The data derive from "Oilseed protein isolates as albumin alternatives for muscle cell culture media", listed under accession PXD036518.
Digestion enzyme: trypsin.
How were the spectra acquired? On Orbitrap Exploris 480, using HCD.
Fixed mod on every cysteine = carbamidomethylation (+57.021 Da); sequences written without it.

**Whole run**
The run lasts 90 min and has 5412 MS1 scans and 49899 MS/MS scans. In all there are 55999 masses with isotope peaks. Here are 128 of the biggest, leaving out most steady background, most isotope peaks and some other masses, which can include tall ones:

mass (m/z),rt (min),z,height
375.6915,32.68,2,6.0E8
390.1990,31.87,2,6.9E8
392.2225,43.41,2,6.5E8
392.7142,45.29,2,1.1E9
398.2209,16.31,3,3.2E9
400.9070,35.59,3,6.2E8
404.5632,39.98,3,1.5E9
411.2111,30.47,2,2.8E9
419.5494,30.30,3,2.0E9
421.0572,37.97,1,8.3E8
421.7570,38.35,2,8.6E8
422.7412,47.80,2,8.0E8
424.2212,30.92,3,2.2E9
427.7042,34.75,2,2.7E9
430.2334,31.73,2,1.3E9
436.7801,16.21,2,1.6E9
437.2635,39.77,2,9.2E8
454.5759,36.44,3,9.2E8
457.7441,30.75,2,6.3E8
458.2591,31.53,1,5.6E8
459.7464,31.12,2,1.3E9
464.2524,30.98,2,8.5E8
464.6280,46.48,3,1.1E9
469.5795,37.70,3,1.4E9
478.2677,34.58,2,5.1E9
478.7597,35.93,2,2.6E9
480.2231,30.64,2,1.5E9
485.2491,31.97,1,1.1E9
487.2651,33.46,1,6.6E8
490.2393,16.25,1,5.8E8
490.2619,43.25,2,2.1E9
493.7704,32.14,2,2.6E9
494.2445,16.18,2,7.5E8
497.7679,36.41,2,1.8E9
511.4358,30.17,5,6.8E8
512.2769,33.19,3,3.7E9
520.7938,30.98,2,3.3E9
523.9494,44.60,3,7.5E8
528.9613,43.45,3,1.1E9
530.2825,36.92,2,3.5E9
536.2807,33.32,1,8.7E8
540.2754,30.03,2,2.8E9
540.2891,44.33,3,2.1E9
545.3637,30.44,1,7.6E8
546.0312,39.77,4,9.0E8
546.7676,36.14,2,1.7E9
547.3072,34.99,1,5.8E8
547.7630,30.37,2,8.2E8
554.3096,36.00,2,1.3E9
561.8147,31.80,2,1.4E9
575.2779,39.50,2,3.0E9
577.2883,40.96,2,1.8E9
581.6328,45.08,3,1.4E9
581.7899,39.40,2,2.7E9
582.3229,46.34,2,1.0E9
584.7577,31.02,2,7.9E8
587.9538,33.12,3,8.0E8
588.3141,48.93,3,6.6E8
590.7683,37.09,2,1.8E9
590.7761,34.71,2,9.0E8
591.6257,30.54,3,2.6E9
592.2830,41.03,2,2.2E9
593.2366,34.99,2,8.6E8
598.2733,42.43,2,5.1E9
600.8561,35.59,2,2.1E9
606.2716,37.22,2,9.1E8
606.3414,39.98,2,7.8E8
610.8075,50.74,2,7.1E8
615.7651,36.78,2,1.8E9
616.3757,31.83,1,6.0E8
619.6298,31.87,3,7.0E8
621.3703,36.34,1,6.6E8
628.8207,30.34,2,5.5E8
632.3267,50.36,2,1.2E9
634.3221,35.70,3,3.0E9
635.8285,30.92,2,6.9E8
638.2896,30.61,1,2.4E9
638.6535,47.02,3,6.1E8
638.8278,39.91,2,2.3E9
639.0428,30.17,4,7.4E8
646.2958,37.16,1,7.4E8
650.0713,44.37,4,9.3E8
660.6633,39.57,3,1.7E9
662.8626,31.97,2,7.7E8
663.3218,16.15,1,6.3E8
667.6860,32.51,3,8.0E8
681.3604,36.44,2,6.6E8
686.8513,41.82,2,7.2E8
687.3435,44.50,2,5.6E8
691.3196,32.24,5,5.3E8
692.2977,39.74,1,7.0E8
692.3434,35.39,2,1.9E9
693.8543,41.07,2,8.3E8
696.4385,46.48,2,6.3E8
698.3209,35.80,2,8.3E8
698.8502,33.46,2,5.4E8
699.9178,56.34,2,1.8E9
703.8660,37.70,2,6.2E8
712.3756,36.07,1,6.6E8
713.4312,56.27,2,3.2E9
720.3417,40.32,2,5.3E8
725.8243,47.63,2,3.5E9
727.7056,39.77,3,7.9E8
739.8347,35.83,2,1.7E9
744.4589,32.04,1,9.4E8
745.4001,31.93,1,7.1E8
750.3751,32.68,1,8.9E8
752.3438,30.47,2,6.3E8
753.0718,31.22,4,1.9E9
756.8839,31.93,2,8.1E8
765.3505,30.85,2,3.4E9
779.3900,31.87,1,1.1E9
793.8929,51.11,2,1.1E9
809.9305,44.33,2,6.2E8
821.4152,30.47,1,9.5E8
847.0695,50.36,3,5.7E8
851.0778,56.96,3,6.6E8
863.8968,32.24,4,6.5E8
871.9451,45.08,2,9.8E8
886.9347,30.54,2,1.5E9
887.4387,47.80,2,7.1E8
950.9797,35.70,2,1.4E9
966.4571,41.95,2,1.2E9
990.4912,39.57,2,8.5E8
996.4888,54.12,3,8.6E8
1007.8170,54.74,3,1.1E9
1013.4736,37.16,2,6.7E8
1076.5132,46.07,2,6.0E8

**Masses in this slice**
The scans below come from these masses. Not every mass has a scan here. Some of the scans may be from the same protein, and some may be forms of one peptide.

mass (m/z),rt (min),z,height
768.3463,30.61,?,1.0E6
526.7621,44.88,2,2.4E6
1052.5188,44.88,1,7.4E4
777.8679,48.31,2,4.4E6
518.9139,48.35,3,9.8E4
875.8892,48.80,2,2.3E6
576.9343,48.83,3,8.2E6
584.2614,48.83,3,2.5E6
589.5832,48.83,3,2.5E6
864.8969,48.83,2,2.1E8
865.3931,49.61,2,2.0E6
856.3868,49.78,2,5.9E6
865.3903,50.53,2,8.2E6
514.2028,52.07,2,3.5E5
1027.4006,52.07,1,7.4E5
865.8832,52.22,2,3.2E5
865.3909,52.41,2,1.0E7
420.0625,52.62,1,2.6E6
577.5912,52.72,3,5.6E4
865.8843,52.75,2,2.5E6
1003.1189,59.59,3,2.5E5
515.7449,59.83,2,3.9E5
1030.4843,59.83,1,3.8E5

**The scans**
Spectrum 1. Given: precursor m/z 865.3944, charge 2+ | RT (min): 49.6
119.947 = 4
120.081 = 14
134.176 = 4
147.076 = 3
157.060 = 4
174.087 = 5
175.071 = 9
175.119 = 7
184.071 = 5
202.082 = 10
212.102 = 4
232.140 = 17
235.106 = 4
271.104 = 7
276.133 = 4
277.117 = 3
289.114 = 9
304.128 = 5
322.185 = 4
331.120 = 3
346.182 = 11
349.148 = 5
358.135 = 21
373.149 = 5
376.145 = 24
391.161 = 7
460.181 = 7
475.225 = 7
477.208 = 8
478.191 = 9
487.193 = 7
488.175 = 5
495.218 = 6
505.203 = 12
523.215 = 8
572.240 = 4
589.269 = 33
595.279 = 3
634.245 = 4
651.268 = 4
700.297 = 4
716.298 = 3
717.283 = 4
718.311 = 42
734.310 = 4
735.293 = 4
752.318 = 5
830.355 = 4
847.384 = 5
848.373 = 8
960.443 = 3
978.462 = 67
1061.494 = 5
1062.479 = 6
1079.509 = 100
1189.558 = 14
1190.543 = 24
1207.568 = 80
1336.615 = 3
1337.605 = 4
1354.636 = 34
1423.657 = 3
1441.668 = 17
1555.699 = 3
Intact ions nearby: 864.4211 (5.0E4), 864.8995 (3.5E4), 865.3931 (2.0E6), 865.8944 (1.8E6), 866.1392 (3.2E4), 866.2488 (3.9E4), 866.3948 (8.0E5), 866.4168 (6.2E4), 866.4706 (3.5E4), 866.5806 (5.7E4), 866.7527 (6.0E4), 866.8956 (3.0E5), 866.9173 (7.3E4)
Interpretation: SSNSFQTLFENQ(+0.98)NGR (50%) or SSNSFQTLFENQN(+0.98)GR (45%)
Positional isomers that this scan does not fully resolve.
From: Beta-conglycinin beta subunit 2 (CG-4, F7J077)
Labelled peaks (top candidate):
ion	m/z
y1	175.12
y2	232.14
y3	346.18
y4	475.23
y5	589.27
y6	718.31
y8	978.46
y9	1079.51
y10	1207.57
y11	1354.64
y12	1441.67
y13	1555.70
b2	175.07
b3	289.11
b4	376.15
b5	523.22
b6	651.27
b7	752.32
y5-17	572.24
y6-18	700.30
y8-18	960.44
y9-18	1061.49
y9-17	1062.48
y10-18	1189.56
y10-17	1190.54
y10-18(2+)	595.28
y11-18	1336.62
y11-17	1337.61
y12-18	1423.66
b2-18	157.06
b3-18	271.10
b4-18	358.14
b5-18	505.20
b6-17	634.25
b7-18	734.31
b7-17	735.29
b8-17	848.37
a2	147.08
a5	495.22
int. SN-28	174.09
int. SN-18	184.07
int. SN	202.08
int. SF	235.11
int. FQ	276.13
int. FE	277.12
int. NSF	349.15
int. FEN-18	373.15
int. FEN	391.16
int. NSFQ	477.21
Imm-F	120.08

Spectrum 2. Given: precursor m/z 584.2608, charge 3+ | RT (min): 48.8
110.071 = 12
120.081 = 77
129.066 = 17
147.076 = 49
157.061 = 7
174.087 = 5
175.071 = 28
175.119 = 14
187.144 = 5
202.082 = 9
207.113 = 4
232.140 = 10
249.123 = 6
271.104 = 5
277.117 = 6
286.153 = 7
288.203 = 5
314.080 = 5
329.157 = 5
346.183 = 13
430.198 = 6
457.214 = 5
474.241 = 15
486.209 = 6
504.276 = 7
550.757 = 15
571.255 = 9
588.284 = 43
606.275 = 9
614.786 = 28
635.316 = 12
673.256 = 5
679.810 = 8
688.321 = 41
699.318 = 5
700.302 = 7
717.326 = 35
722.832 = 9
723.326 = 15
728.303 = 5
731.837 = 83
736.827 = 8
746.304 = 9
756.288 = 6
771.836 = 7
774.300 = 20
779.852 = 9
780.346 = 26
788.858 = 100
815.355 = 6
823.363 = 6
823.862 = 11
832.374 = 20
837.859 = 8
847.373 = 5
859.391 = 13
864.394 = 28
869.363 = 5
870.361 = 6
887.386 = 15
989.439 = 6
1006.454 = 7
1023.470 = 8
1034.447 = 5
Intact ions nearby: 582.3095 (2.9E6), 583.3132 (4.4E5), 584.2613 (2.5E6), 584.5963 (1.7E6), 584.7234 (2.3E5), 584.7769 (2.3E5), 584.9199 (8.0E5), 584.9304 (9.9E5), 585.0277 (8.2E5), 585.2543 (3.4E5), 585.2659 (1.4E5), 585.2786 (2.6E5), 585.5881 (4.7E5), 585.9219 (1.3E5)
Interpretation: unassigned

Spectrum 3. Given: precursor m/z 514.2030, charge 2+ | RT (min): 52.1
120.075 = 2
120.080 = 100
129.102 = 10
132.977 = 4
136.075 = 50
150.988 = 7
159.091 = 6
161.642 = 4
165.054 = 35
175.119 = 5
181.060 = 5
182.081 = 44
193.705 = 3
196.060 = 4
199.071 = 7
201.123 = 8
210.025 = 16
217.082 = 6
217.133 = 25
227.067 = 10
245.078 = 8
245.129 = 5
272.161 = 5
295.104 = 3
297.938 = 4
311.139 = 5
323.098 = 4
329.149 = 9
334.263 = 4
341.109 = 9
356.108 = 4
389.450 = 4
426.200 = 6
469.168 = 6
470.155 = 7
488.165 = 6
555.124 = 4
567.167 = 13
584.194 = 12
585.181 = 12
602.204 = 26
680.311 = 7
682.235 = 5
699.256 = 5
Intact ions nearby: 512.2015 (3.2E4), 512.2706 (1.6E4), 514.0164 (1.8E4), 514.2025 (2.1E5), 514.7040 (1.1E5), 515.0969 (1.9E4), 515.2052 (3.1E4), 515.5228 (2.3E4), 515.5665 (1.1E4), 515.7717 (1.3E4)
Interpretation: EDENNPFY (99%)
From: Beta-conglycinin beta subunit 2 (CG-4, F7J077)
Labelled peaks:
ion	m/z
y1	182.08
y2	329.15
y3	426.20
b2	245.08
b4	488.17
b5	602.20
b6	699.26
y2-18	311.14
b2-18	227.07
b3-18	356.11
b4-18	470.16
b5-18	584.19
b5-17	585.18
b6-17	682.24
a2	217.08
int. PF-28	217.13
int. PF	245.13
Imm-F	120.08
Imm-Y	136.08

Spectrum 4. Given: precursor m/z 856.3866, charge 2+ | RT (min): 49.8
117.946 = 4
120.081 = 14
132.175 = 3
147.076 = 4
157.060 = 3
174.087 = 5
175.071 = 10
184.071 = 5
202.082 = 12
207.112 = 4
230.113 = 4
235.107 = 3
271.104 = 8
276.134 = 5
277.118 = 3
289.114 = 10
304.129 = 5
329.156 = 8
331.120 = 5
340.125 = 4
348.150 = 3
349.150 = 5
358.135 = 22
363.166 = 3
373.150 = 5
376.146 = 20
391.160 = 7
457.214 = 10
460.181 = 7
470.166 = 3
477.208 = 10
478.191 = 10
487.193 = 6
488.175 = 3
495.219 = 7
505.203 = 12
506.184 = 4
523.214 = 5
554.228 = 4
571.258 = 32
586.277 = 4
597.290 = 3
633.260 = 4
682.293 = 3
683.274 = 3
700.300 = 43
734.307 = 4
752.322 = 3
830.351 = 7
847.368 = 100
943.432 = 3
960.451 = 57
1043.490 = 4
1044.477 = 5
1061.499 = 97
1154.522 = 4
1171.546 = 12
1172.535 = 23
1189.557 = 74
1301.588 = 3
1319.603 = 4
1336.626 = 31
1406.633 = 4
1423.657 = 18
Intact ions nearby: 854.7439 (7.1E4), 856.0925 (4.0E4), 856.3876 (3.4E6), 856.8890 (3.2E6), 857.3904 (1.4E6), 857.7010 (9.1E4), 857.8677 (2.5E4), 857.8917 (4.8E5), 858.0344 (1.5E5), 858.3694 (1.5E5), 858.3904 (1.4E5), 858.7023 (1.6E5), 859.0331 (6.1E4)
Interpretation: SSNSFQTLFENQN(-17.03)GR (60%) or SSNSFQTLFENQ(-17.03)NGR (5%) or something else (35%)
Positional isomers that this scan does not fully resolve.
From: Beta-conglycinin beta subunit 2 (CG-4, F7J077), if the peptide is right
Labelled peaks (top candidate):
ion	m/z
y3	329.16
y4	457.21
y5	571.26
y6	700.30
y7	847.37
y8	960.45
y9	1061.50
y10	1189.56
y11	1336.63
y12	1423.66
b2	175.07
b3	289.11
b4	376.15
b5	523.21
b7	752.32
y5-17	554.23
y6-18	682.29
y6-17	683.27
y8-17	943.43
y9-18	1043.49
y9-17	1044.48
y10-18	1171.55
y10-17	1172.54
y10-18(2+)	586.28
y11-17	1319.60
y12-17	1406.63
b2-18	157.06
b3-18	271.10
b4-18	358.14
b5-18	505.20
b5-17	506.18
b6-18	633.26
b7-18	734.31
a2	147.08
a4	348.15
a5	495.22
int. SN-28	174.09
int. SN-18	184.07
int. SN	202.08
int. SF-28	207.11
int. QT	230.11
int. SF	235.11
int. FQ	276.13
int. FE	277.12
int. NQN(-17.03)	340.13
int. NSF	349.15
int. SFQ	363.17
int. FEN-18	373.15
int. FEN	391.16
int. NSFQ	477.21
Imm-F	120.08

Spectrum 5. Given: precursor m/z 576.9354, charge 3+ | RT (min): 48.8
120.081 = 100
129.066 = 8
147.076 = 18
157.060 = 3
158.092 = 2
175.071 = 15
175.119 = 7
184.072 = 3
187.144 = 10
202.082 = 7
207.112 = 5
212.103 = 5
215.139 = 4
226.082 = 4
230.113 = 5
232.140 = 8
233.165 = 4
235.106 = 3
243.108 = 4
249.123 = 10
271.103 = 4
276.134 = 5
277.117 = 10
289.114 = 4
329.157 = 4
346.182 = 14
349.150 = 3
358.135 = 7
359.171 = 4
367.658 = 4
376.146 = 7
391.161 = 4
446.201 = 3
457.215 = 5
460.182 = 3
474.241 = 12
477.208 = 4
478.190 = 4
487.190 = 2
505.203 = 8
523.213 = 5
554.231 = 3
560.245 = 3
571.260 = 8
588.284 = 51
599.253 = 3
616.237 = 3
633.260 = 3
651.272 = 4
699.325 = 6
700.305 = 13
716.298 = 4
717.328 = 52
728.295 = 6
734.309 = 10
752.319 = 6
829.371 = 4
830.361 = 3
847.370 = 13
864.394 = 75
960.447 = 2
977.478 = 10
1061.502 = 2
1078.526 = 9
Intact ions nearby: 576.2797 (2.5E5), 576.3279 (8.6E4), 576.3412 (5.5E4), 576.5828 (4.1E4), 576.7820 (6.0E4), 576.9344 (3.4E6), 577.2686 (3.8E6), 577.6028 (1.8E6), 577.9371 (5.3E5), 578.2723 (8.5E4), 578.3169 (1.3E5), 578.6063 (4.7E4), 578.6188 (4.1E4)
Interpretation: SSNSFQTLFENQNGR (99%)
From: Beta-conglycinin beta subunit 2 (CG-4, F7J077)
Labelled peaks:
ion	m/z
y1	175.12
y2	232.14
y3	346.18
y4	474.24
y5	588.28
y6	717.33
y6(2+)	359.17
y7	864.39
y8	977.48
y9	1078.53
b2	175.07
b3	289.11
b4	376.15
b5	523.21
b6	651.27
b7	752.32
y1-17	158.09
y3-17	329.16
y4-17	457.22
y6-17	700.31
y7-17	847.37
y8-17	960.45
y9-17	1061.50
b2-18	157.06
b3-18	271.10
b4-18	358.14
b5-18	505.20
b6-18	633.26
b7-18	734.31
a2	147.08
p-17(3+)	571.26
int. SN-18	184.07
int. TL-28	187.14
int. SN	202.08
int. SF-28	207.11
int. QT-18	212.10
int. TL	215.14
int. QT	230.11
int. SF	235.11
int. NQ	243.11
int. FE-28	249.12
int. FQ	276.13
int. FE	277.12
int. NSF	349.15
int. FEN	391.16
int. NSFQ	477.21
Imm-F	120.08

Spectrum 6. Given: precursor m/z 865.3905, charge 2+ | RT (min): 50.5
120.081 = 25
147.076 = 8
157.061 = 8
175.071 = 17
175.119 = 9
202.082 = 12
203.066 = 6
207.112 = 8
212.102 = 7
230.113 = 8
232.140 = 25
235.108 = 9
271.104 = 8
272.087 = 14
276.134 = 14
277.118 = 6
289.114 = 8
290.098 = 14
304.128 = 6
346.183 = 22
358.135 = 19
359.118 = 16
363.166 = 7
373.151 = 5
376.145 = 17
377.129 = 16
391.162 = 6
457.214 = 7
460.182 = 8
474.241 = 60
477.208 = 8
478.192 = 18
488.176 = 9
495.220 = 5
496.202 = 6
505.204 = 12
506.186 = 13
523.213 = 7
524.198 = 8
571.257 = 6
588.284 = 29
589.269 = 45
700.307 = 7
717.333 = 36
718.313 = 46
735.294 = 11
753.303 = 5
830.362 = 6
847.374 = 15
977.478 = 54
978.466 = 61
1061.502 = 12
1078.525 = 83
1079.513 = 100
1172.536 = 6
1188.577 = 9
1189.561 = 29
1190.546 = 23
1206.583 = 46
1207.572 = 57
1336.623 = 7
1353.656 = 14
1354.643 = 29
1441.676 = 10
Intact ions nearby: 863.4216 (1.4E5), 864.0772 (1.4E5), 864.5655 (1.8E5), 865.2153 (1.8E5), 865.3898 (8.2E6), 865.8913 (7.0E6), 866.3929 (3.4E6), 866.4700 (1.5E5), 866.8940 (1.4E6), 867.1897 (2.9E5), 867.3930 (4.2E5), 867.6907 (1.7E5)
Interpretation: SSNSFQ(+0.98)TLFENQNGR (45%) or SSN(+0.98)SFQTLFENQNGR (15%) or SSNSFQTLFEN(+0.98)QNGR (10%) or something else (30%)
Positional isomers that this scan does not fully resolve.
From: Beta-conglycinin beta subunit 2 (CG-4, F7J077), if the peptide is right
Labelled peaks (top candidate):
ion	m/z
y1	175.12
y2	232.14
y3	346.18
y4	474.24
y5	588.28
y6	717.33
y8	977.48
y9	1078.53
y10	1207.57
y11	1354.64
y12	1441.68
b2	175.07
b3	289.11
b4	376.15
b5	523.21
b7	753.30
y4-17	457.21
y5-17	571.26
y7-17	847.37
y9-17	1061.50
y10-18	1189.56
y10-17	1190.55
y11-18	1336.62
b2-18	157.06
b3-18	271.10
b3-17	272.09
b4-18	358.14
b4-17	359.12
b5-18	505.20
b5-17	506.19
b7-18	735.29
a2	147.08
a5	495.22
int. SN	202.08
int. SF-28	207.11
int. SF	235.11
int. FQ(+0.98)	277.12
int. FEN-18	373.15
int. FEN	391.16
int. NSFQ(+0.98)	478.19
Imm-F	120.08

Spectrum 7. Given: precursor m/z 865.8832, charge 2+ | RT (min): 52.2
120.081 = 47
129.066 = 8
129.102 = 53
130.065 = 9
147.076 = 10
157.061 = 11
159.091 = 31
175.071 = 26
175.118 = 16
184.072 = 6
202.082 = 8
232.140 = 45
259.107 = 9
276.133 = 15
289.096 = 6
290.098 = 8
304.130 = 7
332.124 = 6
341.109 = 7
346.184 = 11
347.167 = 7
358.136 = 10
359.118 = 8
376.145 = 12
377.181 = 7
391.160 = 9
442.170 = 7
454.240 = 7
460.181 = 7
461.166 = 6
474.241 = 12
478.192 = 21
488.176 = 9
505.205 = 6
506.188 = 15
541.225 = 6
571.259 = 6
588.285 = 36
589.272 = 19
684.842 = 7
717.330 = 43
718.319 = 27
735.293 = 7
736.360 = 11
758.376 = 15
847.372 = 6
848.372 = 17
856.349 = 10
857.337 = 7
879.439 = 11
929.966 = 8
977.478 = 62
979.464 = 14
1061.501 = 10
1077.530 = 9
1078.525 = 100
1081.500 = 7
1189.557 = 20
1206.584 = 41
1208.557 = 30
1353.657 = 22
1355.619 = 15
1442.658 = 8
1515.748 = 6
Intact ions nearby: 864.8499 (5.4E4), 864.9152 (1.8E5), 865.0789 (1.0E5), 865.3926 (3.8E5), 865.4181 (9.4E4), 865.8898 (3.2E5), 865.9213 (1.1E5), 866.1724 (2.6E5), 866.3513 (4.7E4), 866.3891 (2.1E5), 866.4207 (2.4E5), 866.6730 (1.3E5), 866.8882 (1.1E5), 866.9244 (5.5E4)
Interpretation: SSNSFQ(+0.98)TLFENQN(+0.98)GR (30%) or SSNSFQ(+0.98)TLFENQNGR selected as M+1 (30%) or SSNSFQ(+0.98)TLFEN(+0.98)QNGR (20%) or SSN(+0.98)SFQ(+0.98)TLFENQNGR (20%)
From: Beta-conglycinin beta subunit 2 (CG-4, F7J077)
Labelled peaks (top candidate):
ion	m/z
y1	175.12
y2	232.14
y3	347.17
y5	589.27
y6	718.32
y10	1208.56
y11	1355.62
y12	1442.66
b2	175.07
b4	376.15
y7-18	847.37
y9-18	1061.50
b2-18	157.06
b4-18	358.14
b4-17	359.12
b5-18	505.21
b5-17	506.19
b7-18	735.29
b8-18	848.37
a2	147.08
int. FEN	391.16
int. NSFQ(+0.98)	478.19
Imm-F	120.08

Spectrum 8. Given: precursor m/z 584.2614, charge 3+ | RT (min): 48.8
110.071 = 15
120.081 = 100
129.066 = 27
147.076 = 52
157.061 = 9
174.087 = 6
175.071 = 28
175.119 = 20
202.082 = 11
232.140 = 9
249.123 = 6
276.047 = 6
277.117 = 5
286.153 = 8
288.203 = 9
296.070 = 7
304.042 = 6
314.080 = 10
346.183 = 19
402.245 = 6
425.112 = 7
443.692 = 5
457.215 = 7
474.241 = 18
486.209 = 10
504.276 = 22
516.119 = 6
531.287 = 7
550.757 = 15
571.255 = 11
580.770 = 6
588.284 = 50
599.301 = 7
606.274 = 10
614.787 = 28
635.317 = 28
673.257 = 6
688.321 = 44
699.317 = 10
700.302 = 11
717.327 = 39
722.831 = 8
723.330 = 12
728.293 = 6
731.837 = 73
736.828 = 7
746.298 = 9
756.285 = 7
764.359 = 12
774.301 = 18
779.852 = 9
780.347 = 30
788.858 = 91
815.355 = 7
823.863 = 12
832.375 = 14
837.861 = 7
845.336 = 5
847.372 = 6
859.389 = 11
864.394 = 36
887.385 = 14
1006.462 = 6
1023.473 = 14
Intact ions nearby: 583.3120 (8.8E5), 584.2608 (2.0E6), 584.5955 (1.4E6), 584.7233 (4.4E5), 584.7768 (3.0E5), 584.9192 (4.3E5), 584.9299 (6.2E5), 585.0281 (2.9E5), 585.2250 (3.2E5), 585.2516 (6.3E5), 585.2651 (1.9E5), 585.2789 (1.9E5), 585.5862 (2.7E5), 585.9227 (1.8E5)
Interpretation: none found

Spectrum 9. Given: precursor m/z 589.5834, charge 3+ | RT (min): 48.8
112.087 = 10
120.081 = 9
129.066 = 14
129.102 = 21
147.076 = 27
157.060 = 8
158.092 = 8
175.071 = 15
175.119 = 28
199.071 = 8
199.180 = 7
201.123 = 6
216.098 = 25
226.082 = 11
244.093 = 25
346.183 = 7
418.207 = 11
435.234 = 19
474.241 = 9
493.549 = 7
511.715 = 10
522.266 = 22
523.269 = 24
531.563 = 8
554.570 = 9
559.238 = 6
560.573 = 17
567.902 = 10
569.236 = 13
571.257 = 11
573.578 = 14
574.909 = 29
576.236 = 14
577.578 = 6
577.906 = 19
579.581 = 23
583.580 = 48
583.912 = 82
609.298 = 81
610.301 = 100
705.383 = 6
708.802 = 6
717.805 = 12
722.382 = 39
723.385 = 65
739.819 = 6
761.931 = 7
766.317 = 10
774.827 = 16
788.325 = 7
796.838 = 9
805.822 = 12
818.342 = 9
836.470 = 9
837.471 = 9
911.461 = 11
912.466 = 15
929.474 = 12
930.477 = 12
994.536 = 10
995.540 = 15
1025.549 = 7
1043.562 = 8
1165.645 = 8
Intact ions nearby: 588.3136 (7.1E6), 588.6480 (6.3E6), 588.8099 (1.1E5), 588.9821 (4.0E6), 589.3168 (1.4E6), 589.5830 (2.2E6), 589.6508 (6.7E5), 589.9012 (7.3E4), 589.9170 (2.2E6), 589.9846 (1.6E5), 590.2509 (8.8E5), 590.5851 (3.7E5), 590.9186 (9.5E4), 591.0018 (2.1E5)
Interpretation: SSNSFQTLFENQNGR + a calcium ion in place of two protons (+37.947 Da) (site open) (40%) or something else (60%)
From: Beta-conglycinin beta subunit 2 (CG-4, F7J077), if the peptide is right
Labelled peaks:
ion	m/z
y1	175.12
y3	346.18
y4	474.24
y12(2+)	739.82
y12(3+)	493.55
y13(2+)	796.84
y13(3+)	531.56
y14(3+)	560.57
b2	175.07
y1-17	158.09
y5-17	571.26
y13-17(2+)	788.33
b2-18	157.06
a2	147.08
p-18(3+)	583.58
p-17(3+)	583.91
Imm-R-17	112.09
Imm-F	120.08

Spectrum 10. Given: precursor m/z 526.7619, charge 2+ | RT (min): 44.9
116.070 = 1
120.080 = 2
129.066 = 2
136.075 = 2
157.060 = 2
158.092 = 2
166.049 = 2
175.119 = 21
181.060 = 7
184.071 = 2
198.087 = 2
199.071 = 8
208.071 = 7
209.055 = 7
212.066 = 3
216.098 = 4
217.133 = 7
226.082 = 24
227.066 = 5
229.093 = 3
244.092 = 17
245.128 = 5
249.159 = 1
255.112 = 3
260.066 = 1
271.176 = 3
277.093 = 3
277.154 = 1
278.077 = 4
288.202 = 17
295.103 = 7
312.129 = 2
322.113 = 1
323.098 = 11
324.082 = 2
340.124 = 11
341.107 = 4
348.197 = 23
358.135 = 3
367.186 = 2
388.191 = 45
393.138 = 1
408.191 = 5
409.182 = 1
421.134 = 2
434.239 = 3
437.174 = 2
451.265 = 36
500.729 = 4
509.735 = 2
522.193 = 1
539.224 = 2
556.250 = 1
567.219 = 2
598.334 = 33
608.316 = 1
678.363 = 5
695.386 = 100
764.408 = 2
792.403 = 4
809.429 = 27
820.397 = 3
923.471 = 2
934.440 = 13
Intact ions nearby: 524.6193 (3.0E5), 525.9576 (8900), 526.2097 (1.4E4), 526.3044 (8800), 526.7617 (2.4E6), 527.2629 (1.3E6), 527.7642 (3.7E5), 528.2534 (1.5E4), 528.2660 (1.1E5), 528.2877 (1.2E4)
Interpretation: ENNPFYLR (99%)
From: Beta-conglycinin beta subunit 2 (CG-4, F7J077)
Labelled peaks:
ion	m/z
y1	175.12
y2	288.20
y3	451.27
y4	598.33
y5	695.39
y5(2+)	348.20
y6	809.43
y7	923.47
b2	244.09
b3	358.14
y1-17	158.09
y2-17	271.18
y3-17	434.24
y5-17	678.36
y6-17	792.40
b2-18	226.08
b2-17	227.07
b3-18	340.12
b3-17	341.11
b4-18	437.17
a2	216.10
int. PF-28	217.13
int. NN	229.09
int. PF	245.13
int. YL-28	249.16
int. YL	277.15
int. PFY	408.19
Imm-F	120.08
Imm-Y	136.08

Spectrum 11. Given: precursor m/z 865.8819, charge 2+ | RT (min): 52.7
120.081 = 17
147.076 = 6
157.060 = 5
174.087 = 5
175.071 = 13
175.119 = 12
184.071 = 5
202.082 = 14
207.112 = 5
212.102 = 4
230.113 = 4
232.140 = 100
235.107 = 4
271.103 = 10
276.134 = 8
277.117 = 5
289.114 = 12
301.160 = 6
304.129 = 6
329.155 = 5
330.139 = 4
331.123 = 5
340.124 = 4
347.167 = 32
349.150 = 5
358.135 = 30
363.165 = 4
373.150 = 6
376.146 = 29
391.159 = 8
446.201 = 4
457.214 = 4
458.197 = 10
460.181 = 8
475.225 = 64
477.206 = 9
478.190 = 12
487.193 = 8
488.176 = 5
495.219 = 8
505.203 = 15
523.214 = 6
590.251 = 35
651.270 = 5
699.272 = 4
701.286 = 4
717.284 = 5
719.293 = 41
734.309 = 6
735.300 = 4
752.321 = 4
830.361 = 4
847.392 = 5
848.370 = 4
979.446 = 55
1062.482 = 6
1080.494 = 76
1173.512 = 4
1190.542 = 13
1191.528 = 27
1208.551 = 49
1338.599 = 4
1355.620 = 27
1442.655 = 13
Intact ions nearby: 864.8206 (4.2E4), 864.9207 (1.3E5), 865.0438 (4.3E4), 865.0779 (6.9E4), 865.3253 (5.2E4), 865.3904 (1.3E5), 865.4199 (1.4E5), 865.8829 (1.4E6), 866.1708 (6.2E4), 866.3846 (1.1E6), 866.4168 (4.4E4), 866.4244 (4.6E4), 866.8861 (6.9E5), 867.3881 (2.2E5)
Against scan 5, this peptide measures about 1.96 Da heavier. Shared peaks include that scan's b2, b3, b4, b5, b6, b7, y1 and y2. Shifted by that mass: that scan's y5 to 590.25, y6 to 719.29, y8 to 979.45, y9 to 1080.49.
Interpretation: SSNSFQTLFEN(+0.98)QN(+0.98)GR (99%)
From: Beta-conglycinin beta subunit 2 (CG-4, F7J077)
Labelled peaks:
ion	m/z
y1	175.12
y2	232.14
y3	347.17
y4	475.23
y5	590.25
y6	719.29
y8	979.45
y9	1080.49
y10	1208.55
y11	1355.62
y12	1442.66
b2	175.07
b3	289.11
b4	376.15
b5	523.21
b6	651.27
b7	752.32
y3-18	329.16
y3-17	330.14
y4-18	457.21
y4-17	458.20
y6-18	701.29
y9-18	1062.48
y10-18	1190.54
y10-17	1191.53
y11-17	1338.60
b2-18	157.06
b3-18	271.10
b4-18	358.14
b5-18	505.20
b7-18	734.31
b7-17	735.30
b8-18	847.39
b8-17	848.37
a2	147.08
a5	495.22
int. SN-28	174.09
int. SN-18	184.07
int. SN	202.08
int. SF-28	207.11
int. QT-18	212.10
int. QT	230.11
int. SF	235.11
int. FQ	276.13
int. FE	277.12
int. NSF	349.15
int. SFQ	363.17
int. NSFQ	477.21
Imm-F	120.08

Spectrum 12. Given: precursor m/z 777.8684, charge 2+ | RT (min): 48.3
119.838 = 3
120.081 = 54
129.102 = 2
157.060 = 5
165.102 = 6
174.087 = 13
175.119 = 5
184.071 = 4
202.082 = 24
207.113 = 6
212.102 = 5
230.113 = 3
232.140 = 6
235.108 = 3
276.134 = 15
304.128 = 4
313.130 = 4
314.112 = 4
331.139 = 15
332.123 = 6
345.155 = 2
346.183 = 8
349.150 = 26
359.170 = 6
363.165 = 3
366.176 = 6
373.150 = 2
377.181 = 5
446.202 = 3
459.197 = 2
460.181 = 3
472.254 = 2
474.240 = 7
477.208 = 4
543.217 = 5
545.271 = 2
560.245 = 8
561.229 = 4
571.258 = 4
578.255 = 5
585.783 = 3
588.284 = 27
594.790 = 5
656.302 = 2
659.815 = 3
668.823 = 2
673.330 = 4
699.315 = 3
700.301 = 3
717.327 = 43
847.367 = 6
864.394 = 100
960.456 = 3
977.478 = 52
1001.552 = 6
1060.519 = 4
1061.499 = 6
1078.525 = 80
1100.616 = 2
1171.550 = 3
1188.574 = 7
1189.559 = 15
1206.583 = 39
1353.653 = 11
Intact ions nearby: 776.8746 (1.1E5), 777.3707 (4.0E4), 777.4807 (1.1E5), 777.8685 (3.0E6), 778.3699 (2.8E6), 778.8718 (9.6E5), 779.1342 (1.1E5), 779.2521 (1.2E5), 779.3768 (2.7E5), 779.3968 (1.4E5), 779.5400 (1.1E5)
Against scan 5, this peptide measures about 174.06 Da lighter. Recurring here: scan 5's y3, y4, y5, y6, y6(2+), y7, y8 and y9. Shifted by that mass: that scan's b4 to 202.08 (b2 here), b5 to 349.15 (b3 here), b6 to 477.21 (b4 here), b7 to 578.26 (b5 here).
Interpretation: NSFQTLFENQNGR (99%)
From: Beta-conglycinin beta subunit 2 (CG-4, F7J077)
Labelled peaks:
ion	m/z
y1	175.12
y2	232.14
y3	346.18
y4	474.24
y5	588.28
y6	717.33
y6(2+)	359.17
y7	864.39
y8	977.48
y9	1078.53
y10	1206.58
y11	1353.65
b2	202.08
b3	349.15
b4	477.21
b5	578.26
y5-17	571.26
y6-18	699.32
y6-17	700.30
y7-17	847.37
y8-17	960.46
y9-18	1060.52
y9-17	1061.50
y10-18	1188.57
y10-17	1189.56
y10-18(2+)	594.79
b2-18	184.07
b3-18	331.14
b3-17	332.12
b4-18	459.20
b4-17	460.18
b5-18	560.25
b5-17	561.23
b6-18	673.33
a2	174.09
int. SF-28	207.11
int. QT-18	212.10
int. QT	230.11
int. SF	235.11
int. FQ	276.13
int. SFQ-18	345.16
int. SFQ	363.17
int. FQT	377.18
Imm-F	120.08

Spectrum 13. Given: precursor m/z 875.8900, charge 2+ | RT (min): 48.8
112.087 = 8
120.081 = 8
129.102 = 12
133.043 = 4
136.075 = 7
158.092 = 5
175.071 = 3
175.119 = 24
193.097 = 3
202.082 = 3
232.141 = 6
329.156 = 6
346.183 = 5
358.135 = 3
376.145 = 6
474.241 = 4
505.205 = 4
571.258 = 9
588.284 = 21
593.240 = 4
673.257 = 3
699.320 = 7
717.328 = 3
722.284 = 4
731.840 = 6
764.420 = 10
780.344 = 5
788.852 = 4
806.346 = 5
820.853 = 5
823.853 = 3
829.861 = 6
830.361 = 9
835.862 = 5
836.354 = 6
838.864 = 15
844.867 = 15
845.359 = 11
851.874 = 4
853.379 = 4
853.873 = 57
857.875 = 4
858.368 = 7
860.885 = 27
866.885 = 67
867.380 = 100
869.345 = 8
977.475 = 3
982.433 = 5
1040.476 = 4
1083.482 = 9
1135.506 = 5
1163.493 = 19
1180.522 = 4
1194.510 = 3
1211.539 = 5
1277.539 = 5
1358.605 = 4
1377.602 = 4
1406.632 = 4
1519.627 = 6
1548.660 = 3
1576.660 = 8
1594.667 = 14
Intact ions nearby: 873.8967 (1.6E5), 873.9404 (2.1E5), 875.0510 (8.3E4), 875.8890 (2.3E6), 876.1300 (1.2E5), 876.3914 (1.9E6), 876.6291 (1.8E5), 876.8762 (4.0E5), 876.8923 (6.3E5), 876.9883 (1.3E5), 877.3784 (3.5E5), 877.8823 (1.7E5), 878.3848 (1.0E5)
Interpretation: no peptide assigned

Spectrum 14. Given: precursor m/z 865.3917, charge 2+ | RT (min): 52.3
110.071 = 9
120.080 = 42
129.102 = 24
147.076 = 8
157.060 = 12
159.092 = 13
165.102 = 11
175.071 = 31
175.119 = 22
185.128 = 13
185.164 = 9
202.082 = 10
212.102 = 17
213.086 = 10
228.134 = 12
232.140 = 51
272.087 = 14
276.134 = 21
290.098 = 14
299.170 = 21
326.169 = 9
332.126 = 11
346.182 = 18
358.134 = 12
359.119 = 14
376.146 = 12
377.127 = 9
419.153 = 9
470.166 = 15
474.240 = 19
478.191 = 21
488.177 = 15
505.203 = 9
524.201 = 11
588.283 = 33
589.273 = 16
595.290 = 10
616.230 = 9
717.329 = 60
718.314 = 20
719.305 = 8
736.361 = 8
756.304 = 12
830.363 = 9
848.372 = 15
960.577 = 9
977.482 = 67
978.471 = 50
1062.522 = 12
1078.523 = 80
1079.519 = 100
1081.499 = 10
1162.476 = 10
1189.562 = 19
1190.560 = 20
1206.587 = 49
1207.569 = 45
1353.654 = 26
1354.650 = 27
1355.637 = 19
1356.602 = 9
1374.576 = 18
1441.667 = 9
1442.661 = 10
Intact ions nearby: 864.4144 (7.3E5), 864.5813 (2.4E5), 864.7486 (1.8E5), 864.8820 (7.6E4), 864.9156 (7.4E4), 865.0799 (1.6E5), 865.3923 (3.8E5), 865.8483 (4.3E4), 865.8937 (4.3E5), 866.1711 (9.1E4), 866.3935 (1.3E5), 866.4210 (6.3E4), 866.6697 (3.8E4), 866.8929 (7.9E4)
Compared with scan 11, the neutral mass is about 0.98 Da lighter. Recurring here: scan 11's b2, y1 and y2. Moved by the same mass: scan 11's y3 to 346.18, y4 to 474.24.
Interpretation: SSN(+0.98)SFQTLFENQNGR (70%) or SSNSFQ(+0.98)TLFENQNGR (25%)
Positional isomers that this scan does not fully resolve.
From: Beta-conglycinin beta subunit 2 (CG-4, F7J077)
Labelled peaks (top candidate):
ion	m/z
y1	175.12
y2	232.14
y3	346.18
y4	474.24
y5	588.28
y6	717.33
y8	977.48
y9	1078.52
y10	1206.59
y11	1353.65
b2	175.07
b3	290.10
b4	377.13
b5	524.20
y10-17	1189.56
y10-17(2+)	595.29
b2-18	157.06
b3-18	272.09
b4-18	359.12
b8-18	848.37
a2	147.08
int. FQ	276.13
int. N(+0.98)SFQ	478.19
Imm-F	120.08
y9+i	1079.52
y10-17+i	1190.56
y11+i	1354.65

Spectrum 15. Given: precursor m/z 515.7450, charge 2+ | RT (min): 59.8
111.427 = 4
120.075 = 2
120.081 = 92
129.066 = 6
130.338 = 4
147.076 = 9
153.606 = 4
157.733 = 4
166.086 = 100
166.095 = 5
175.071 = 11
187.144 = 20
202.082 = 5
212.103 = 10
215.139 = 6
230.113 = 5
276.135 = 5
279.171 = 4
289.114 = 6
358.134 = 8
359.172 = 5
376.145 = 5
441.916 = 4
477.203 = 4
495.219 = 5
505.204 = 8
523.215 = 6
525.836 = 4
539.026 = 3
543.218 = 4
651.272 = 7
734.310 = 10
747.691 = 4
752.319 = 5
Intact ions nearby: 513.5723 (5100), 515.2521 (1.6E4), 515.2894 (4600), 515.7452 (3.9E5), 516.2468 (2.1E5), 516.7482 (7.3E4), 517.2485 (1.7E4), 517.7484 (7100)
Relative to scan 5, the neutral mass is about 698.31 Da lighter. Shared peaks include scan 5's b2, b3, b4, b5, b6 and b7. Moved by the same mass: that scan's y7 to 166.09 (y1 here), y8 to 279.17 (y2 here).
Interpretation: SSNSFQTLF (99%)
From: Beta-conglycinin beta subunit 2 (CG-4, F7J077)
Labelled peaks:
ion	m/z
y1	166.09
y2	279.17
b2	175.07
b3	289.11
b4	376.15
b5	523.22
b6	651.27
b7	752.32
b4-18	358.13
b5-18	505.20
b7-18	734.31
a2	147.08
a5	495.22
int. TL-28	187.14
int. SN	202.08
int. QT-18	212.10
int. TL	215.14
int. QT	230.11
int. FQ	276.14
Imm-F	120.08

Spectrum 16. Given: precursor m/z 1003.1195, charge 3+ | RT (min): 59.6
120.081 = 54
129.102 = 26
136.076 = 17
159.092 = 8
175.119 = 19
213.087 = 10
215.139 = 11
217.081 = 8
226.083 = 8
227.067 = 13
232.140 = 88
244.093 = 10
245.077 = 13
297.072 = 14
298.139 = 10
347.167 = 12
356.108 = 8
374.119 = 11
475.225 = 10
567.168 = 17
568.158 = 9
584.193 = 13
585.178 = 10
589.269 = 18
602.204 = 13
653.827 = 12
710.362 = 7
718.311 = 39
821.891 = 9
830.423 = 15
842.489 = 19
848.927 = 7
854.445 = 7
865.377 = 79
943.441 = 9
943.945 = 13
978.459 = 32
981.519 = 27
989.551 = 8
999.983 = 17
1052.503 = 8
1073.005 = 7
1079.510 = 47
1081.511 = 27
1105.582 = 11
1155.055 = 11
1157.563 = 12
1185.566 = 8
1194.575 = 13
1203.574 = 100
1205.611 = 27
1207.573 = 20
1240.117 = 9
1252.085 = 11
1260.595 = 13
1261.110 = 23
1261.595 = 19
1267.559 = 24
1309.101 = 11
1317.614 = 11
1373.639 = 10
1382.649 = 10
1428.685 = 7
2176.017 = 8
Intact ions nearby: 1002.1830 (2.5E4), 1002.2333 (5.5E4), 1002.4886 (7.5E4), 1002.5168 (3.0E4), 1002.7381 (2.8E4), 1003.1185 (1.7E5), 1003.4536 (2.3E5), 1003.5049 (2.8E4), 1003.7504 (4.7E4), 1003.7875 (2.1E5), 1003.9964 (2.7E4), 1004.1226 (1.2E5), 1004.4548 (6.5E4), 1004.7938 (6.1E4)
Compared with scan 11, the neutral mass is about 1276.59 Da heavier. Recurring here: scan 11's y1, y2, y3 and y4.
Interpretation: EDENNPFYLRSSNSFQTLFENQN(+0.98)GR (99%)
From: Beta-conglycinin beta subunit 2 (CG-4, F7J077)
Labelled peaks:
ion	m/z
y1	175.12
y2	232.14
y3	347.17
y4	475.23
y5	589.27
y6	718.31
y7	865.38
y8	978.46
y9	1079.51
y10	1207.57
y16(2+)	943.44
y17(2+)	999.98
y18(2+)	1081.51
y19(2+)	1155.06
y20(2+)	1203.57
y21(2+)	1260.60
y22(2+)	1317.61
b2	245.08
b3	374.12
b5	602.20
y18-17(2+)	1073.01
y20-18(2+)	1194.58
y21-17(2+)	1252.09
y22-17(2+)	1309.10
y23-17(2+)	1373.64
b2-18	227.07
b3-18	356.11
b5-18	584.19
b5-17	585.18
a2	217.08
int. TL	215.14
int. EN-18	226.08
int. EN	244.09
Imm-F	120.08
Imm-Y	136.08
y16(2+)+i	943.95

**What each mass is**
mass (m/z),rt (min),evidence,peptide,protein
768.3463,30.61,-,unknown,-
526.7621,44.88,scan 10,ENNPFYLR,CG-4
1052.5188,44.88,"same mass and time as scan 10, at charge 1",ENNPFYLR,CG-4
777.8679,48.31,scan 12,NSFQTLFENQNGR,CG-4
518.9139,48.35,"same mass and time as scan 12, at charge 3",NSFQTLFENQNGR,CG-4
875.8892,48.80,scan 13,unknown,-
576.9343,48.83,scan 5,SSNSFQTLFENQNGR,CG-4
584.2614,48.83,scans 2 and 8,unknown,-
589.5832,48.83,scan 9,"SSNSFQTLFENQNGR, carrying a calcium ion in place of two protons (+37.947 Da) at an undetermined site (only a guess)","CG-4, if the peptide is right"
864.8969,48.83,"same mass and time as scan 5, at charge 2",SSNSFQTLFENQNGR,CG-4
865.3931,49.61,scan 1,SSNSFQTLFENQ(+0.98)NGR (site uncertain),CG-4
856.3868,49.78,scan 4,SSNSFQTLFENQN(-17.03)GR (uncertain),"CG-4, if the peptide is right"
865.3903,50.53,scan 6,SSNSFQ(+0.98)TLFENQNGR (only a guess),"CG-4, if the peptide is right"
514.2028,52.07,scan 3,EDENNPFY,CG-4
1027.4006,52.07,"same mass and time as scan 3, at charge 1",EDENNPFY,CG-4
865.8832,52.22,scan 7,SSNSFQ(+0.98)TLFENQN(+0.98)GR (modification uncertain),CG-4
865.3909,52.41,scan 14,SSN(+0.98)SFQTLFENQNGR (site uncertain),CG-4
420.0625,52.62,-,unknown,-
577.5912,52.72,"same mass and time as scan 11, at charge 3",SSNSFQTLFEN(+0.98)QN(+0.98)GR,CG-4
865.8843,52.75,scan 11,SSNSFQTLFEN(+0.98)QN(+0.98)GR,CG-4
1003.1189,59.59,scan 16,EDENNPFYLRSSNSFQTLFENQN(+0.98)GR,CG-4
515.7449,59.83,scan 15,SSNSFQTLF,CG-4
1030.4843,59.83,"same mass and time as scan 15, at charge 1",SSNSFQTLF,CG-4

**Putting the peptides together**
- Scans 1, 3, 5, 7, 10, 11, 12, 14, 15 and 16: 6 peptides of Beta-conglycinin beta subunit 2 (CG-4, F7J077). These scans cover residues 28-52 of its 439 residues. Scans 4, 6 and 9 may belong here too.